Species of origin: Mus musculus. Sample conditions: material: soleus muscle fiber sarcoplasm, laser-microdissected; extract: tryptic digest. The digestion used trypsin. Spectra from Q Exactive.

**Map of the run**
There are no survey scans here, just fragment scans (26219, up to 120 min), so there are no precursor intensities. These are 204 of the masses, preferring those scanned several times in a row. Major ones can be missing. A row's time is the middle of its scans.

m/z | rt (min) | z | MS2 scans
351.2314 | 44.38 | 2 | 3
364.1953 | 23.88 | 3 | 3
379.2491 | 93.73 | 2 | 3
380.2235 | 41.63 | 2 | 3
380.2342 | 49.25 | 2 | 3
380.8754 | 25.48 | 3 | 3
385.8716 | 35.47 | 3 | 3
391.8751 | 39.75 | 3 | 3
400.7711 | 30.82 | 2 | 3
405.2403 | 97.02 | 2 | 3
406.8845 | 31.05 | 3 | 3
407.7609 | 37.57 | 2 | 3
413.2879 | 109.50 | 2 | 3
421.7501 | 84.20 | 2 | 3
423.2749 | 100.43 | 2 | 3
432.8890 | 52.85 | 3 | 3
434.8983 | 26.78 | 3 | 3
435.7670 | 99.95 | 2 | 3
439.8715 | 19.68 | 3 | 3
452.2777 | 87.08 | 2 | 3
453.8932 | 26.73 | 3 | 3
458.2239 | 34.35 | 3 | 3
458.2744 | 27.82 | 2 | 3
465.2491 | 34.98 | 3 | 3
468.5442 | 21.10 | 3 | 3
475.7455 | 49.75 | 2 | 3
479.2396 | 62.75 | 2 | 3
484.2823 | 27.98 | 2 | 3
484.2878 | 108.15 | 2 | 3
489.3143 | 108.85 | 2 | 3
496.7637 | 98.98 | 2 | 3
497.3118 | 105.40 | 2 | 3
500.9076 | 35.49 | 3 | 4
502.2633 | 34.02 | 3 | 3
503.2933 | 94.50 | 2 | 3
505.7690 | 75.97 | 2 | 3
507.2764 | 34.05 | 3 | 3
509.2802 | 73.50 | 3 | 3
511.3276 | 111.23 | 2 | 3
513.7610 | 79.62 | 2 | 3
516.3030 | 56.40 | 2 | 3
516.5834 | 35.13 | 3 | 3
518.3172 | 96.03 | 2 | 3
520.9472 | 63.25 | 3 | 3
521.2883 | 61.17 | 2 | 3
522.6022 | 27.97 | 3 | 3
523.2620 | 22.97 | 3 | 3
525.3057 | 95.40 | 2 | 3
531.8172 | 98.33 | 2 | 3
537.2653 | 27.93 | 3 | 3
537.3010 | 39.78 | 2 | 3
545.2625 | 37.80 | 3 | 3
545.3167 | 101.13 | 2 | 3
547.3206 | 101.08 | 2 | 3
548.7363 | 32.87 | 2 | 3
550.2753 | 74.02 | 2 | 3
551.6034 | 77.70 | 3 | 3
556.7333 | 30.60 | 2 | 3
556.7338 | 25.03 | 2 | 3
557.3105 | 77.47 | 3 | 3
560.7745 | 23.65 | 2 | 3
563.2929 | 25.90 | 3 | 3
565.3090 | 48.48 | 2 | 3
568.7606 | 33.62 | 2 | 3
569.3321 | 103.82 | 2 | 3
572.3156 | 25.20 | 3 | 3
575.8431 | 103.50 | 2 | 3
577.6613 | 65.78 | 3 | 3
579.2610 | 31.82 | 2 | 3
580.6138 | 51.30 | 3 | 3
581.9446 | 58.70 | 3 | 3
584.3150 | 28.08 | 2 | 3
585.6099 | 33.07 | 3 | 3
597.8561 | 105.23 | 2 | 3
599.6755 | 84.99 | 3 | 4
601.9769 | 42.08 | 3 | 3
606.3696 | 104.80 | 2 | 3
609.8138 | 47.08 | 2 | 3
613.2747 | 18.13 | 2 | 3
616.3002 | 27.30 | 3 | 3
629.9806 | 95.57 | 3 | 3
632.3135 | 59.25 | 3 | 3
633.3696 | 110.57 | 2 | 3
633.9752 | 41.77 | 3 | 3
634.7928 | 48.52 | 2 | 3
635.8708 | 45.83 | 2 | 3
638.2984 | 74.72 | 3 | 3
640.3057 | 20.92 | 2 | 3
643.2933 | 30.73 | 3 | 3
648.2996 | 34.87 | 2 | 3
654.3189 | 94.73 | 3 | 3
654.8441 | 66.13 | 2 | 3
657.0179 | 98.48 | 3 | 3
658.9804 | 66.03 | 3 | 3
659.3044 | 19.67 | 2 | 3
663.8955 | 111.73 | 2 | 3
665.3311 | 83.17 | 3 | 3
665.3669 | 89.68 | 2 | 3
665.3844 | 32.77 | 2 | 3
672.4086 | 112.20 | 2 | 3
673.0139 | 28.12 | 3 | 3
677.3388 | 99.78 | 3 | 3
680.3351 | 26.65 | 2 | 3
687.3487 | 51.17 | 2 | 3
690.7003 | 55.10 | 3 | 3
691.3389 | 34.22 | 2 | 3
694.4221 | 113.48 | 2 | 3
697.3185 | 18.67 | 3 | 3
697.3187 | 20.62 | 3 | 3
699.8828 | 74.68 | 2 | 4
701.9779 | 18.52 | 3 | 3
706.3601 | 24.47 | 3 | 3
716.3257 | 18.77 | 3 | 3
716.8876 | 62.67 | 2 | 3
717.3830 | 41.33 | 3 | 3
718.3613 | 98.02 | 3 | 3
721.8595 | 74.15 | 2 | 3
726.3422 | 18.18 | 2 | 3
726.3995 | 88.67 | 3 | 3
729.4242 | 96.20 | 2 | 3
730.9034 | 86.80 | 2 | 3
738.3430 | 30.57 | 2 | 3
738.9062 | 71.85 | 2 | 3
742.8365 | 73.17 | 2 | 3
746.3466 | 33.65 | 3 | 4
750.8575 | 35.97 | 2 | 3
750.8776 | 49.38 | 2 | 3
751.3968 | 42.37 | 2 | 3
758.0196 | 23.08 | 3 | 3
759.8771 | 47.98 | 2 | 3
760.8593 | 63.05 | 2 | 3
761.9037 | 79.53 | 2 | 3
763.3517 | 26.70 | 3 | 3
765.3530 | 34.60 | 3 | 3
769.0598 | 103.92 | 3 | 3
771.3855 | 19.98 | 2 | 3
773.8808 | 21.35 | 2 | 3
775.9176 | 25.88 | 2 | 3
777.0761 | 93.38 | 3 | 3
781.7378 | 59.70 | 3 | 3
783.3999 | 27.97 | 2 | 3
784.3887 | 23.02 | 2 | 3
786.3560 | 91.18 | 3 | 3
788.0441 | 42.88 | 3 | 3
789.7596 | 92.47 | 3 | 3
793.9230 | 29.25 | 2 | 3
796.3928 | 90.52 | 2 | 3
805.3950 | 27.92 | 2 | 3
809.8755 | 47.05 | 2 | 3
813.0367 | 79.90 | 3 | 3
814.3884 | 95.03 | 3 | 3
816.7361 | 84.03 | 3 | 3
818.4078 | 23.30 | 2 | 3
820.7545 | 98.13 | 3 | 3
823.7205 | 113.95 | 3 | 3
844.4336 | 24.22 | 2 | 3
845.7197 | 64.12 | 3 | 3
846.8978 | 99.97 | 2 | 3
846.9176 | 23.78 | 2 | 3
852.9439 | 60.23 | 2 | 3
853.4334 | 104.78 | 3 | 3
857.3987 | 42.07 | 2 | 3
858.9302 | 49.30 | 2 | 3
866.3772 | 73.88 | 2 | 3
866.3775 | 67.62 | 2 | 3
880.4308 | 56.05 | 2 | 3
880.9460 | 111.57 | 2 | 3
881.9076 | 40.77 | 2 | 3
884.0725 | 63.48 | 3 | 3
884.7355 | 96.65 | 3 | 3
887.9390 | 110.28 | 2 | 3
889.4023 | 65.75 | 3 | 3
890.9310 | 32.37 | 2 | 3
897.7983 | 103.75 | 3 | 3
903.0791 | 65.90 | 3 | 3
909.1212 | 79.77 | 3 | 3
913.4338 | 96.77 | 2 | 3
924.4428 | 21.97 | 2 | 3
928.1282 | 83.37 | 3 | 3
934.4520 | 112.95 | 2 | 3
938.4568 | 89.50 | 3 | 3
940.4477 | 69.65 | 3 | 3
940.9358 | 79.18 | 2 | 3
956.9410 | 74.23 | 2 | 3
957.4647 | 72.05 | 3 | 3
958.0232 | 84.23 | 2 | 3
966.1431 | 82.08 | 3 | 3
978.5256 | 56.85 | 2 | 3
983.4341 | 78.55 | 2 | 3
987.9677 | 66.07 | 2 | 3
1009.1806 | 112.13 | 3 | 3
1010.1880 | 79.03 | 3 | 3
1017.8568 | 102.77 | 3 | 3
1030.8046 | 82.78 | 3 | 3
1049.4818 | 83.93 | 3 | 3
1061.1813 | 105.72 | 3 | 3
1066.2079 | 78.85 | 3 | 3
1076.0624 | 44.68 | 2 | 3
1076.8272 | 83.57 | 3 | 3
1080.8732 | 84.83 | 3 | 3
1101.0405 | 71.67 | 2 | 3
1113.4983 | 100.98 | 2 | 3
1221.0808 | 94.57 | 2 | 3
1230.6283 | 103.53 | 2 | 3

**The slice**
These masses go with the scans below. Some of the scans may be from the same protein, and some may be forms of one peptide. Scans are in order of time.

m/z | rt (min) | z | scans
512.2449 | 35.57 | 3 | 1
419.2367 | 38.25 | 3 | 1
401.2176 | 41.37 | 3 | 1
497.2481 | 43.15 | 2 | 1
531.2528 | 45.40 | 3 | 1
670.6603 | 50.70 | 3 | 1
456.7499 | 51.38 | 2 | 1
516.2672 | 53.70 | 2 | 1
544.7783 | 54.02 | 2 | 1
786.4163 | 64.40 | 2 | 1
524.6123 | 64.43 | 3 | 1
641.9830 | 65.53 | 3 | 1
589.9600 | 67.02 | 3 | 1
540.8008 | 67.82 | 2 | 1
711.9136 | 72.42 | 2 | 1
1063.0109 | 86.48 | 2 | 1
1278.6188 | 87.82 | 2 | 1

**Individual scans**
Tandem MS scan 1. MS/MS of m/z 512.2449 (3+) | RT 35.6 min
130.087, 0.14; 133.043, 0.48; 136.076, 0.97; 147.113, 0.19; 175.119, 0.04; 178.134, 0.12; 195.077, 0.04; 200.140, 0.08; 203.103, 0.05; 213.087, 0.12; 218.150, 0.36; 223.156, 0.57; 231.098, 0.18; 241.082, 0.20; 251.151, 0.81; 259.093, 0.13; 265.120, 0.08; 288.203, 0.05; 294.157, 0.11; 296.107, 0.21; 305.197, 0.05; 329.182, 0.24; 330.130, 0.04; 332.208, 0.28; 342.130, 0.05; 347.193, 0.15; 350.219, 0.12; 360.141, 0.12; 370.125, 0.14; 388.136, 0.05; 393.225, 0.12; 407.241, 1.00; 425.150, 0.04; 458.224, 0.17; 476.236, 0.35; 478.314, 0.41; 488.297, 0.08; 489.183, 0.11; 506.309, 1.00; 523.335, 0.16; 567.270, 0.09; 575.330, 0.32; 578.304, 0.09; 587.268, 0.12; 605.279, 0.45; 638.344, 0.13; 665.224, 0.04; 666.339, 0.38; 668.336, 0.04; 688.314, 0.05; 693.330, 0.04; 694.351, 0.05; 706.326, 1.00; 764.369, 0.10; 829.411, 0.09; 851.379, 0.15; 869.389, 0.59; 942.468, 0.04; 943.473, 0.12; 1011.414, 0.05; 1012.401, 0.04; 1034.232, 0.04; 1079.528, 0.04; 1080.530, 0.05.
Top candidate: HLVGVC(cam)YTEEEAK, almost certain, 99%
Protein: Cytochrome c1, heme protein, mitochondrial (Cyc1, Q9D0M3)
Ions assigned:
m/z 506.309: b5
m/z 407.241: b4
m/z 706.326: y6
m/z 136.076: immonium Y
m/z 251.151: b2
m/z 869.389: y7
m/z 223.156: a2
m/z 133.043: immonium C(cam)
m/z 605.279: y5
m/z 478.314: a5
m/z 666.339: b6
m/z 218.150: y2
m/z 476.236: y4
m/z 332.208: b3-H2O
m/z 329.182: y3-H2O
m/z 241.082: EE-H2O internal
m/z 147.113: y1
m/z 231.098: TE internal
m/z 458.224: y4-H2O
m/z 851.379: y7-H2O
m/z 347.193: y3
m/z 130.087: y1-NH3
m/z 370.125: EEE-H2O internal
m/z 259.093: EE internal
m/z 638.344: a6
m/z 587.268: y5-H2O
m/z 213.087: TE-H2O internal
m/z 360.141: TEE internal
m/z 350.219: b3
m/z 489.183: TEEE internal
m/z 829.411: b7
m/z 488.297: b5-H2O
m/z 200.140: y2-H2O
m/z 265.120: YT internal
m/z 688.314: y6-H2O
m/z 1011.414: y8-H2O
m/z 203.103: TE-CO internal
m/z 342.130: TEE-H2O internal
m/z 388.136: EEE internal
m/z 1012.401: y8-NH3
m/z 330.130: EEA internal
m/z 425.150: C(cam)YT internal

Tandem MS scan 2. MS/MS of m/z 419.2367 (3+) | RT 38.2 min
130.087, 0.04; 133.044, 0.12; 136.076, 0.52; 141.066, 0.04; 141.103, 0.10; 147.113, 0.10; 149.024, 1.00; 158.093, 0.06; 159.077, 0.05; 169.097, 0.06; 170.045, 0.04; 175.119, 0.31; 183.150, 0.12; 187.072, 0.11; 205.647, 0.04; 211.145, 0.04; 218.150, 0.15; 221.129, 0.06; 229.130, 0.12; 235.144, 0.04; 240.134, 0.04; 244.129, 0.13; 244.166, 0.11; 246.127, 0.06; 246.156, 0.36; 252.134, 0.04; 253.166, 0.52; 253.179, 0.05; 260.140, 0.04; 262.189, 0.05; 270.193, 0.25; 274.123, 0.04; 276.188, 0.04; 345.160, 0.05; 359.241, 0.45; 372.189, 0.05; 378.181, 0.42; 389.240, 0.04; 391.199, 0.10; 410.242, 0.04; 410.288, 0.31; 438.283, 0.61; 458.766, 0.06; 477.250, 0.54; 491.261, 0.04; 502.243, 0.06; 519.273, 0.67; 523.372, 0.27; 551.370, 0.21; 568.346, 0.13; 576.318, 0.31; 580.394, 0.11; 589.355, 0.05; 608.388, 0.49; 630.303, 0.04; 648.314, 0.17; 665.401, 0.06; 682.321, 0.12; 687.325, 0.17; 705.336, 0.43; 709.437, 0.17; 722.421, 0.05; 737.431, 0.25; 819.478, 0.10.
Top candidate: LRPALGEC(cam)LAR, almost certain, 99%
Protein: Ryanodine receptor 1 (Ryr1, E9PZQ0)
Ions assigned:
m/z 519.273: y4
m/z 438.283: b4
m/z 253.166: b2-NH3
m/z 608.388: b6
m/z 359.241: y3
m/z 705.336: y6
m/z 246.156: y2
m/z 175.119: y1
m/z 410.288: a4
m/z 523.372: a5
m/z 737.431: b7
m/z 270.193: b2
m/z 551.370: b5
m/z 687.325: y6-H2O
m/z 648.314: y5
m/z 709.437: a7
m/z 229.130: y2-NH3
m/z 133.044: immonium C(cam)
m/z 580.394: a6
m/z 187.072: GE internal
m/z 141.103: PA-CO internal
m/z 169.097: PA internal
m/z 246.127: C(cam)L-CO internal
m/z 502.243: y4-NH3
m/z 158.093: y1-NH3
m/z 159.077: GE-CO internal
m/z 345.160: C(cam)LA internal
m/z 630.303: y5-H2O
m/z 276.188: b5++
m/z 260.140: y4++
m/z 274.123: C(cam)L internal
Apparently also in the isolation window: KDAGFYVVC(cam)AK [z=3] - y1 147.113, y2 218.150, b2 244.129, b4 372.189, y3 378.181, y4 477.250, y5 576.318, b6 682.321

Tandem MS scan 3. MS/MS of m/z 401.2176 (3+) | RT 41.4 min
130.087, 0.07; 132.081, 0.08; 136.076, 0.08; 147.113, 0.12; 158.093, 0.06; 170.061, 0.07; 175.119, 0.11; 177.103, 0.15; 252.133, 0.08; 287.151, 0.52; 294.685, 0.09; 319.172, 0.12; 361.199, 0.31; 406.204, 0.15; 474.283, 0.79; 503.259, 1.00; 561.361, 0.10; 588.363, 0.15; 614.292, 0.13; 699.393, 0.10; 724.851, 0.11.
Top candidate: (cam)-FRLPQPSSGR, more likely than not, 70%; another sequence or form, less likely, 30%
Protein: NADH dehydrogenase [ubiquinone] flavoprotein 3, mitochondrial (Ndufv3, Q8BK30), if the peptide is right
Ions assigned:
m/z 503.259: y5
m/z 474.283: b3
m/z 361.199: b2
m/z 406.204: y4
m/z 177.103: a1
m/z 614.292: y6-NH3
m/z 319.172: y3
m/z 175.119: y1
m/z 699.393: b5
m/z 252.133: y5++
m/z 158.093: y1-NH3

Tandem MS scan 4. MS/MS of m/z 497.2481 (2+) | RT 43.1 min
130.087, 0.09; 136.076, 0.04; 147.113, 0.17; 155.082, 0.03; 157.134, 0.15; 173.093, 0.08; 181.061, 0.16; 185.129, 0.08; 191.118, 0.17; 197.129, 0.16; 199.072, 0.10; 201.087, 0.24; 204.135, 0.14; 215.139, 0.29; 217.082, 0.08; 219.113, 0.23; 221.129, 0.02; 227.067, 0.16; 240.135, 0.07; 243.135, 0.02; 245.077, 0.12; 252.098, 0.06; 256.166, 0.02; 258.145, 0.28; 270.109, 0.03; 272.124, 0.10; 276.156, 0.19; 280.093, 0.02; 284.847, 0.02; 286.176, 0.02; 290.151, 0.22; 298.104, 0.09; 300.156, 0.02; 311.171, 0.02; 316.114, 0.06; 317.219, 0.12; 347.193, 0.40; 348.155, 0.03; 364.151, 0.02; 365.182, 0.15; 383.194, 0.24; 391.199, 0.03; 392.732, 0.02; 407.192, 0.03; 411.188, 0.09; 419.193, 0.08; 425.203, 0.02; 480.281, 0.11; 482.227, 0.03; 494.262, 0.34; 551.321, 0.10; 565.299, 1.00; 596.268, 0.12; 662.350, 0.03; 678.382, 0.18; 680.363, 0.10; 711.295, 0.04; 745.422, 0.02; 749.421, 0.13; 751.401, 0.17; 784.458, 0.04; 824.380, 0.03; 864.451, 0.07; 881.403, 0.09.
Top candidate: EDAIAFAEK, almost certain, 99%
Protein: NADH dehydrogenase [ubiquinone] iron-sulfur protein 4, mitochondrial (Ndufs4, Q9CXZ1)
Ions assigned:
m/z 565.299: y5
m/z 347.193: y3
m/z 494.262: y4
m/z 258.145: y2-H2O
m/z 201.087: AE internal
m/z 219.113: AF internal
m/z 290.151: AFA internal
m/z 276.156: y2
m/z 678.382: y6
m/z 147.113: y1
m/z 191.118: AF-CO internal
m/z 227.067: b2-H2O
m/z 157.134: AI-CO internal
m/z 749.421: y7
m/z 245.077: b2
m/z 411.188: b4-H2O
m/z 130.087: y1-NH3
m/z 298.104: b3-H2O
m/z 419.193: AFAE internal
m/z 173.093: AE-CO internal
m/z 217.082: a2
m/z 185.129: AI internal
m/z 864.451: y8
m/z 316.114: b3
m/z 482.227: b5-H2O
m/z 348.155: FAE internal
m/z 256.166: AIA internal
m/z 300.156: DAI internal
Apparently also in the isolation window: LGLDYEER [z=2] - y4 596.268, y5 711.295, y6 824.380, y7 881.403

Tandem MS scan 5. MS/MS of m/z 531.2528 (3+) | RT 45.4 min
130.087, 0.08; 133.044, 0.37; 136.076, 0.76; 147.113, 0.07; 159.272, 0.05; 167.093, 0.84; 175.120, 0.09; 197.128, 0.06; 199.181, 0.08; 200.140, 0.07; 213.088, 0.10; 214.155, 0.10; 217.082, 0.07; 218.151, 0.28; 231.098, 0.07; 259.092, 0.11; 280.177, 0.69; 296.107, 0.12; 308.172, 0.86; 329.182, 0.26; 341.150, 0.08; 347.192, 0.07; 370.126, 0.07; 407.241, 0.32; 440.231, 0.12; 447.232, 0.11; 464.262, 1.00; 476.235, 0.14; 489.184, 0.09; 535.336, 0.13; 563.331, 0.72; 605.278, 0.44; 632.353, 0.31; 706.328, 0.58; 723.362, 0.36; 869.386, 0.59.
Top candidate: (cam)-HLVGVC(cam)YTEEEAK, about even, 45%; H(cam)LVGVC(cam)YTEEEAK, less likely, 25%; another sequence or form, less likely, 30%
Protein: Cytochrome c1, heme protein, mitochondrial (Cyc1, Q9D0M3), if the peptide is right
Ions assigned, assuming the first:
m/z 464.262: b4
m/z 308.172: b2
m/z 167.093: a1
m/z 136.076: immonium Y
m/z 563.331: b5
m/z 280.177: a2
m/z 869.386: y7
m/z 706.328: y6
m/z 605.278: y5
m/z 133.044: immonium C(cam)
m/z 723.362: b6
m/z 407.241: b3
m/z 218.151: y2
m/z 329.182: y3-H2O
m/z 476.235: y4
m/z 535.336: a5
m/z 259.092: EE internal
m/z 213.088: TE-H2O internal
m/z 489.184: TEEE internal
m/z 130.087: y1-NH3
m/z 200.140: y2-H2O
m/z 231.098: TE internal
m/z 347.192: y3
m/z 147.113: y1

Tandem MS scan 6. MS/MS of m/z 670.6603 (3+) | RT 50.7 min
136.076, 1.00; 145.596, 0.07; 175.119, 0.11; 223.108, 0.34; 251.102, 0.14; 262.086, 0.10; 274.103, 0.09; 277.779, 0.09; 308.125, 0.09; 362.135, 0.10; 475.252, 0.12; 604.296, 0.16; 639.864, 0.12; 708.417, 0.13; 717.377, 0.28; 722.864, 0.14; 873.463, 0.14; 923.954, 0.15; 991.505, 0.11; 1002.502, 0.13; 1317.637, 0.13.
Top candidate: YSESVKDAQEK(fo)LEQAEK, highly likely, 85%; another sequence or form, less likely, 15%
Protein: Tropomyosin beta chain (Tpm2, P58774)
Ions assigned:
m/z 136.076: immonium Y
m/z 223.108: a2
m/z 717.377: y6
m/z 604.296: y5
m/z 923.954: y16++
m/z 722.864: y12++
m/z 873.463: y7
m/z 251.102: b2
m/z 1002.502: y8
m/z 475.252: y4
m/z 362.135: b3-H2O

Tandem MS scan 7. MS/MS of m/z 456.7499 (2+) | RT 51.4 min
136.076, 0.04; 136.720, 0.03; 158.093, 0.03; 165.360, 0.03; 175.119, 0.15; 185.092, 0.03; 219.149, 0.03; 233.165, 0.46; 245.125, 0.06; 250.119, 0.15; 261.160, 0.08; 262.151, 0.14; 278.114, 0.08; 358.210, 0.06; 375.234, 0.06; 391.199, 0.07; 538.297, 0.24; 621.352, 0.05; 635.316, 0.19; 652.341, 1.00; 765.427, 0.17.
Top candidate: FLNYLSR, almost certain, 99%
Protein: Ryanodine receptor 1 (Ryr1, E9PZQ0)
Ions assigned:
m/z 652.341: y5
m/z 233.165: a2
m/z 538.297: y4
m/z 635.316: y5-NH3
m/z 765.427: y6
m/z 175.119: y1
m/z 250.119: NY-CO internal
m/z 262.151: y2
m/z 261.160: b2
m/z 278.114: NY internal
m/z 391.199: LNY internal
m/z 375.234: y3
m/z 245.125: y2-NH3
m/z 358.210: y3-NH3
m/z 136.076: immonium Y
m/z 158.093: y1-NH3

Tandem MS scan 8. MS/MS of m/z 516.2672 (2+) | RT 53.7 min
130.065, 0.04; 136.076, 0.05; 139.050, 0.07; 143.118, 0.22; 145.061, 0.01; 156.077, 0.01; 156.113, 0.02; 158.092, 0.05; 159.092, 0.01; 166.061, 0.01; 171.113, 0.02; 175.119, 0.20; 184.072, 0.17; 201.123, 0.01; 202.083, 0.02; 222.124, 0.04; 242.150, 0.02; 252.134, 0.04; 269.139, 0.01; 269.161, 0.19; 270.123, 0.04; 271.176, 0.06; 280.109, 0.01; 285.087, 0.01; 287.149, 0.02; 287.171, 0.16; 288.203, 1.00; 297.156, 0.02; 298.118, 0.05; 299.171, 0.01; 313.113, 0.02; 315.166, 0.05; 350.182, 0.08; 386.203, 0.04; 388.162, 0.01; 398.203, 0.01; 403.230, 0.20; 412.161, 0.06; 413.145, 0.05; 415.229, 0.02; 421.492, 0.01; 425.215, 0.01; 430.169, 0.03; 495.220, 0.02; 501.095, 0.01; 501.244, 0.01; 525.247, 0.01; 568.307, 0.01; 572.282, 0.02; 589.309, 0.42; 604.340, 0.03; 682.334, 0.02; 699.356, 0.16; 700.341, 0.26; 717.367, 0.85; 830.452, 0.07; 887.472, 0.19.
Top candidate: GSGIQWDLR, almost certain, 99%
Protein: NADH dehydrogenase [ubiquinone] iron-sulfur protein 2, mitochondrial (Ndufs2, Q91WD5)
Ions assigned:
m/z 288.203: y2
m/z 717.367: y5
m/z 589.309: y4
m/z 700.341: y5-NH3
m/z 143.118: GI-CO internal
m/z 175.119: y1
m/z 403.230: y3
m/z 887.472: y7
m/z 184.072: b3-H2O
m/z 287.171: a4
m/z 699.356: y5-H2O
m/z 350.182: y5-H2O++
m/z 830.452: y6
m/z 271.176: y2-NH3
m/z 315.166: b4
m/z 158.092: y1-NH3
m/z 386.203: y3-NH3
m/z 430.169: QWD internal
m/z 242.150: IQ internal
m/z 171.113: GI internal
m/z 572.282: y4-NH3
m/z 297.156: b4-H2O
m/z 202.083: b3
m/z 145.061: b2
m/z 299.171: GIQ internal
m/z 425.215: b5-H2O
m/z 159.092: immonium W

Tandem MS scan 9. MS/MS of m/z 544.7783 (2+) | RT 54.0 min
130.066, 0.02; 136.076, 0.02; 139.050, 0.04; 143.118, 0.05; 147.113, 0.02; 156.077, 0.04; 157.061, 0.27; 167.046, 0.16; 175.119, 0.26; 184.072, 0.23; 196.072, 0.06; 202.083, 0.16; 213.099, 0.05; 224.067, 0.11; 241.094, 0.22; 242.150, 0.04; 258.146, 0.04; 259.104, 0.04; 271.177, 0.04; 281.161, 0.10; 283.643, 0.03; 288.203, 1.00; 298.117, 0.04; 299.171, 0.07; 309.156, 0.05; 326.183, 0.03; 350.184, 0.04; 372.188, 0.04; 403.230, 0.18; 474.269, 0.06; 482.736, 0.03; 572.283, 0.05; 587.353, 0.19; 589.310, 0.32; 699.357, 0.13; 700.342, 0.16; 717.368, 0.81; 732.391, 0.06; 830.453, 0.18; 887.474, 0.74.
Relative to scan 8, the neutral mass is about 57.02 Da heavier. Recurring here: scan 8's y1, y2, y3, y4, y5, y6 and y7. Shifted by that mass: scan 8's b2 to 202.083, b3 to 259.104, b4 to 372.188.
Top candidate: (cam)-GSGIQWDLR, more likely than not, 70%; another sequence or form, less likely, 30%
Protein: NADH dehydrogenase [ubiquinone] iron-sulfur protein 2, mitochondrial (Ndufs2, Q91WD5), if the peptide is right
Ions assigned:
m/z 288.203: y2
m/z 717.368: y5
m/z 887.474: y7
m/z 589.310: y4
m/z 175.119: y1
m/z 184.072: b2-H2O
m/z 241.094: b3-H2O
m/z 403.230: y3
m/z 830.453: y6
m/z 700.342: y5-NH3
m/z 202.083: b2
m/z 699.357: y5-H2O
m/z 299.171: GIQ internal
m/z 572.283: y4-NH3
m/z 258.146: SGI internal
m/z 242.150: IQ internal
m/z 271.177: y2-NH3
m/z 259.104: b3
m/z 372.188: b4
m/z 350.184: y5-H2O++

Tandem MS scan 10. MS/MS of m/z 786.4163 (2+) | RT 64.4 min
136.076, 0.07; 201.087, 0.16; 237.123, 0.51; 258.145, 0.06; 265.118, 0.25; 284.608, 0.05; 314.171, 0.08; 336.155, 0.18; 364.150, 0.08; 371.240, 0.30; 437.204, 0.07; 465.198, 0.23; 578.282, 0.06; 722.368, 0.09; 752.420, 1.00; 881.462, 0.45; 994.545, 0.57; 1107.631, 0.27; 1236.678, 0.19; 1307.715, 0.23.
Top candidate: TYAEILEPFHPVR, almost certain, 99%
Protein: NADH dehydrogenase [ubiquinone] 1 subunit C2 (Ndufc2, Q9CQ54)
Ions assigned:
m/z 752.420: y6
m/z 994.545: y8
m/z 237.123: a2
m/z 881.462: y7
m/z 371.240: y3
m/z 1107.631: y9
m/z 265.118: b2
m/z 465.198: b4
m/z 1307.715: y11
m/z 1236.678: y10
m/z 336.155: b3
m/z 201.087: AE internal
m/z 314.171: AEI internal
m/z 364.150: YAE internal
m/z 136.076: immonium Y
m/z 437.204: a4
m/z 578.282: b5

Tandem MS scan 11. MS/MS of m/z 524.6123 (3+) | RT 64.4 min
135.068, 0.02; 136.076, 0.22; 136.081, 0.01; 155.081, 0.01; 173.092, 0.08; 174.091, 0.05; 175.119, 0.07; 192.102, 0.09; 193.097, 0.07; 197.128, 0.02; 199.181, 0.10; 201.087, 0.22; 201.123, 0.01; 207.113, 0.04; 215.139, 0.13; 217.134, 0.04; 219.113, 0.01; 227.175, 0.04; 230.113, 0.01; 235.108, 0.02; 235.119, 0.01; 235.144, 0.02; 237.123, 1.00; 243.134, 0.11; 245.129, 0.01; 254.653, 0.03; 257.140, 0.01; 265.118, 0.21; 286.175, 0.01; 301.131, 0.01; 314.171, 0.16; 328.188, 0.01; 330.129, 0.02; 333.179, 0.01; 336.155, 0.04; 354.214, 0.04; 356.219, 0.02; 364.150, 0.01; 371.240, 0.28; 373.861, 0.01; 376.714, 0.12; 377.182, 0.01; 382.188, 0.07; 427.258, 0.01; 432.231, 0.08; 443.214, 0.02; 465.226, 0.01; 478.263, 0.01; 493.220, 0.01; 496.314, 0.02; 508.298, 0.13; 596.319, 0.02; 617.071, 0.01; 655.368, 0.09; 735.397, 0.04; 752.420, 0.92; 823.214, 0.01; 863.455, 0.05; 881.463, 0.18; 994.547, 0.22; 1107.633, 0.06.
The same neutral mass as scan 10, in a different charge state and at about the same time. The peaks in common include that scan's b2, b3, y3, y6, y7, y8 and y9.
Top candidate: TYAEILEPFHPVR, almost certain, 99%
Protein: NADH dehydrogenase [ubiquinone] 1 subunit C2 (Ndufc2, Q9CQ54)
Ions assigned:
m/z 237.123: a2
m/z 752.420: y6
m/z 371.240: y3
m/z 994.547: y8
m/z 136.076: immonium Y
m/z 201.087: AE internal
m/z 265.118: b2
m/z 881.463: y7
m/z 314.171: AEI internal
m/z 508.298: y4
m/z 215.139: EI-CO internal
m/z 376.714: y6++
m/z 243.134: EI internal
m/z 199.181: IL-CO internal
m/z 655.368: y5
m/z 173.092: AE-CO internal
m/z 432.231: y7-H2O++
m/z 382.188: PFH internal
m/z 175.119: y1
m/z 1107.633: y9
m/z 863.455: y7-H2O
m/z 336.155: b3
m/z 227.175: IL internal
m/z 735.397: y6-NH3
m/z 207.113: YA-CO internal
m/z 354.214: y3-NH3
m/z 217.134: PF-CO internal
m/z 254.653: y4++
m/z 197.128: PV internal
m/z 356.219: EIL internal
m/z 235.108: YA internal
m/z 364.150: YAE internal
m/z 427.258: AEIL internal
m/z 235.119: HP internal
m/z 245.129: PF internal
m/z 328.188: y5++

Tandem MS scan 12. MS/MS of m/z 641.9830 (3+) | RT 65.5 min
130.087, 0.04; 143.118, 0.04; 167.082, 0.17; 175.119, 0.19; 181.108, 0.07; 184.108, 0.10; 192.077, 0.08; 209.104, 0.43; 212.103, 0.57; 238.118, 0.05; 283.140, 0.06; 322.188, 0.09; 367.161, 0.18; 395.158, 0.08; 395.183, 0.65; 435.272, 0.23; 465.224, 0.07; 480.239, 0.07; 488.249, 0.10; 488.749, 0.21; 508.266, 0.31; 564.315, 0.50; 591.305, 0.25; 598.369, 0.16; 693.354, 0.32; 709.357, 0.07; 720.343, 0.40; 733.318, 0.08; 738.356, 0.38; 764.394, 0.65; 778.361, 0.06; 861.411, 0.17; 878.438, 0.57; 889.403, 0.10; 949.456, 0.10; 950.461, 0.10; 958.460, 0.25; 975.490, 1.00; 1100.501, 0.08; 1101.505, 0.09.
Top candidate: AHWLTEPNPNAEELFR, almost certain, 99%
Protein: Ryanodine receptor 1 (Ryr1, E9PZQ0)
Ions assigned:
m/z 975.490: y8
m/z 395.183: b3
m/z 764.394: y6
m/z 212.103: PN internal
m/z 878.438: y7
m/z 564.315: y4
m/z 209.104: b2
m/z 720.343: b6-H2O
m/z 738.356: b6
m/z 693.354: y5
m/z 508.266: b4
m/z 591.305: b5-H2O
m/z 958.460: y8-NH3
m/z 435.272: y3
m/z 175.119: y1
m/z 861.411: y7-NH3
m/z 950.461: b8 isotope
m/z 184.108: PN-CO internal
m/z 949.456: b8
m/z 488.249: y8++
m/z 322.188: y2
m/z 181.108: a2
m/z 283.140: PNA internal

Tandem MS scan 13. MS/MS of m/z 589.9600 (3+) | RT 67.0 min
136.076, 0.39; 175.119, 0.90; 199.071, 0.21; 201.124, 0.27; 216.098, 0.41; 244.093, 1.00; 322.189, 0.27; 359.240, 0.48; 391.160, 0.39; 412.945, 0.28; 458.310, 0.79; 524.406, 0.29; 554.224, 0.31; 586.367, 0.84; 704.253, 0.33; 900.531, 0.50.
Top candidate: (cam)-GEFYNEASNLQVAIR, more likely than not, 75%; another sequence or form, less likely, 25%
Protein: NADH dehydrogenase [ubiquinone] flavoprotein 1, mitochondrial (Ndufv1, Q91YT0), if the peptide is right
Ions assigned:
m/z 244.093: b2
m/z 175.119: y1
m/z 586.367: y5
m/z 458.310: y4
m/z 900.531: y8
m/z 359.240: y3
m/z 216.098: a2
m/z 136.076: immonium Y
m/z 391.160: b3
m/z 554.224: b4

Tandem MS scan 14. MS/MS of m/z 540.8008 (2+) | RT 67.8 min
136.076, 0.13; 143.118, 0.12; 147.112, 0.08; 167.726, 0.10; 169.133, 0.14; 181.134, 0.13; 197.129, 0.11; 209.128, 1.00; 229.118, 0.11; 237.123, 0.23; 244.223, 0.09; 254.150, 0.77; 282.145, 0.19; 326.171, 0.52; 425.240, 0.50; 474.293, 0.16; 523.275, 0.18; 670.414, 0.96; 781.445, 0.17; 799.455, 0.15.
Top candidate: none found

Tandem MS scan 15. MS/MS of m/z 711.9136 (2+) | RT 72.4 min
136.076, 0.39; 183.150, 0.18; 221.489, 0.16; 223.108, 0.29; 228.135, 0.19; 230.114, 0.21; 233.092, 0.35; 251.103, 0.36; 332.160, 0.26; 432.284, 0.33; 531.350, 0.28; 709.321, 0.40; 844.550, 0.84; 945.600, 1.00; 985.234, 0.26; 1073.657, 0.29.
Top candidate: YSVQTSLIVATLK, almost certain, 99%
Protein: Ryanodine receptor 1 (Ryr1, E9PZQ0)
Ions assigned:
m/z 945.600: y9
m/z 844.550: y8
m/z 136.076: immonium Y
m/z 251.103: b2
m/z 233.092: b2-H2O
m/z 432.284: y4
m/z 223.108: a2
m/z 1073.657: y10
m/z 531.350: y5
m/z 332.160: b3-H2O
m/z 230.114: QT internal
m/z 228.135: VQ internal

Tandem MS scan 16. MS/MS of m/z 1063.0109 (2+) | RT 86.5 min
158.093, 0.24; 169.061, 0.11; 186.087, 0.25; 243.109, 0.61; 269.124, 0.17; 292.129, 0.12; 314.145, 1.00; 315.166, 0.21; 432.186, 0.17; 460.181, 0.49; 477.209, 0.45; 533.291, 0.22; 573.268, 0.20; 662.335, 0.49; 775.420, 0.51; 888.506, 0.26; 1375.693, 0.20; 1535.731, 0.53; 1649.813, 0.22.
Top candidate: (cam)-GAGAYIC(cam)GEETALIESIEGK, more likely than not, 70%; another sequence or form, less likely, 30%
Protein: NADH dehydrogenase [ubiquinone] flavoprotein 1, mitochondrial (Ndufv1, Q91YT0), if the peptide is right
Ions assigned:
m/z 314.145: b4
m/z 243.109: b3
m/z 1535.731: y14
m/z 775.420: y7
m/z 662.335: y6
m/z 477.209: b5
m/z 888.506: y8
m/z 186.087: b2
m/z 158.093: a2
m/z 533.291: y5
m/z 315.166: y3-H2O
m/z 1375.693: y13
m/z 292.129: GAY internal

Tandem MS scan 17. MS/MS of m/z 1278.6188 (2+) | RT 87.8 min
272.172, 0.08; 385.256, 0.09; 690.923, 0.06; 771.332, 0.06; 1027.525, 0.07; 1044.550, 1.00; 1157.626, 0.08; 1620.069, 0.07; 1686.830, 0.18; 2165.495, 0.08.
Top candidate: AGAGEVNGDVGDEDLLPGYLNDIPR, highly likely, 90%
Protein: Kelch-like protein 41 (Klhl41, A2AUC9)
Ions assigned:
m/z 1044.550: y9
m/z 1686.830: y15
m/z 385.256: y3
m/z 1157.626: y10
m/z 272.172: y2
m/z 1027.525: y9-NH3
m/z 771.332: b9

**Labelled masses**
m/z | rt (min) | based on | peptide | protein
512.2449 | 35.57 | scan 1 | HLVGVC(cam)YTEEEAK | Cyc1
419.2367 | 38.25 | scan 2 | LRPALGEC(cam)LAR | Ryr1
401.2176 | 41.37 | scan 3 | (cam)-FRLPQPSSGR (uncertain) | Ndufv3, if the peptide is right
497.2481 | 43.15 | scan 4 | EDAIAFAEK | Ndufs4
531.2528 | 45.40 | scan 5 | (cam)-HLVGVC(cam)YTEEEAK (only a guess) | Cyc1, if the peptide is right
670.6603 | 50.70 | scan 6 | YSESVKDAQEK(fo)LEQAEK | Tpm2
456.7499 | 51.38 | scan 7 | FLNYLSR | Ryr1
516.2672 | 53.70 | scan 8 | GSGIQWDLR | Ndufs2
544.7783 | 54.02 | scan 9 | (cam)-GSGIQWDLR (uncertain) | Ndufs2, if the peptide is right
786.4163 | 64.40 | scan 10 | TYAEILEPFHPVR | Ndufc2
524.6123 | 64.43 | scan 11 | TYAEILEPFHPVR | Ndufc2
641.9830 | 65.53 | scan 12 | AHWLTEPNPNAEELFR | Ryr1
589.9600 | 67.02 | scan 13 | (cam)-GEFYNEASNLQVAIR (uncertain) | Ndufv1, if the peptide is right
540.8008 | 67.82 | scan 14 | unlabelled | -
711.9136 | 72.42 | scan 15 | YSVQTSLIVATLK | Ryr1
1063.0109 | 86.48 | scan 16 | (cam)-GAGAYIC(cam)GEETALIESIEGK (uncertain) | Ndufv1, if the peptide is right
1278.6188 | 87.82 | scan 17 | AGAGEVNGDVGDEDLLPGYLNDIPR | Klhl41

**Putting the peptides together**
- Scans 2, 7, 12 and 15: 4 peptides of Ryanodine receptor 1 (Ryr1, E9PZQ0). These scans cover residues 3187-3197, 3422-3437, 3504-3516 and 4549-4555 of its 5035 residues.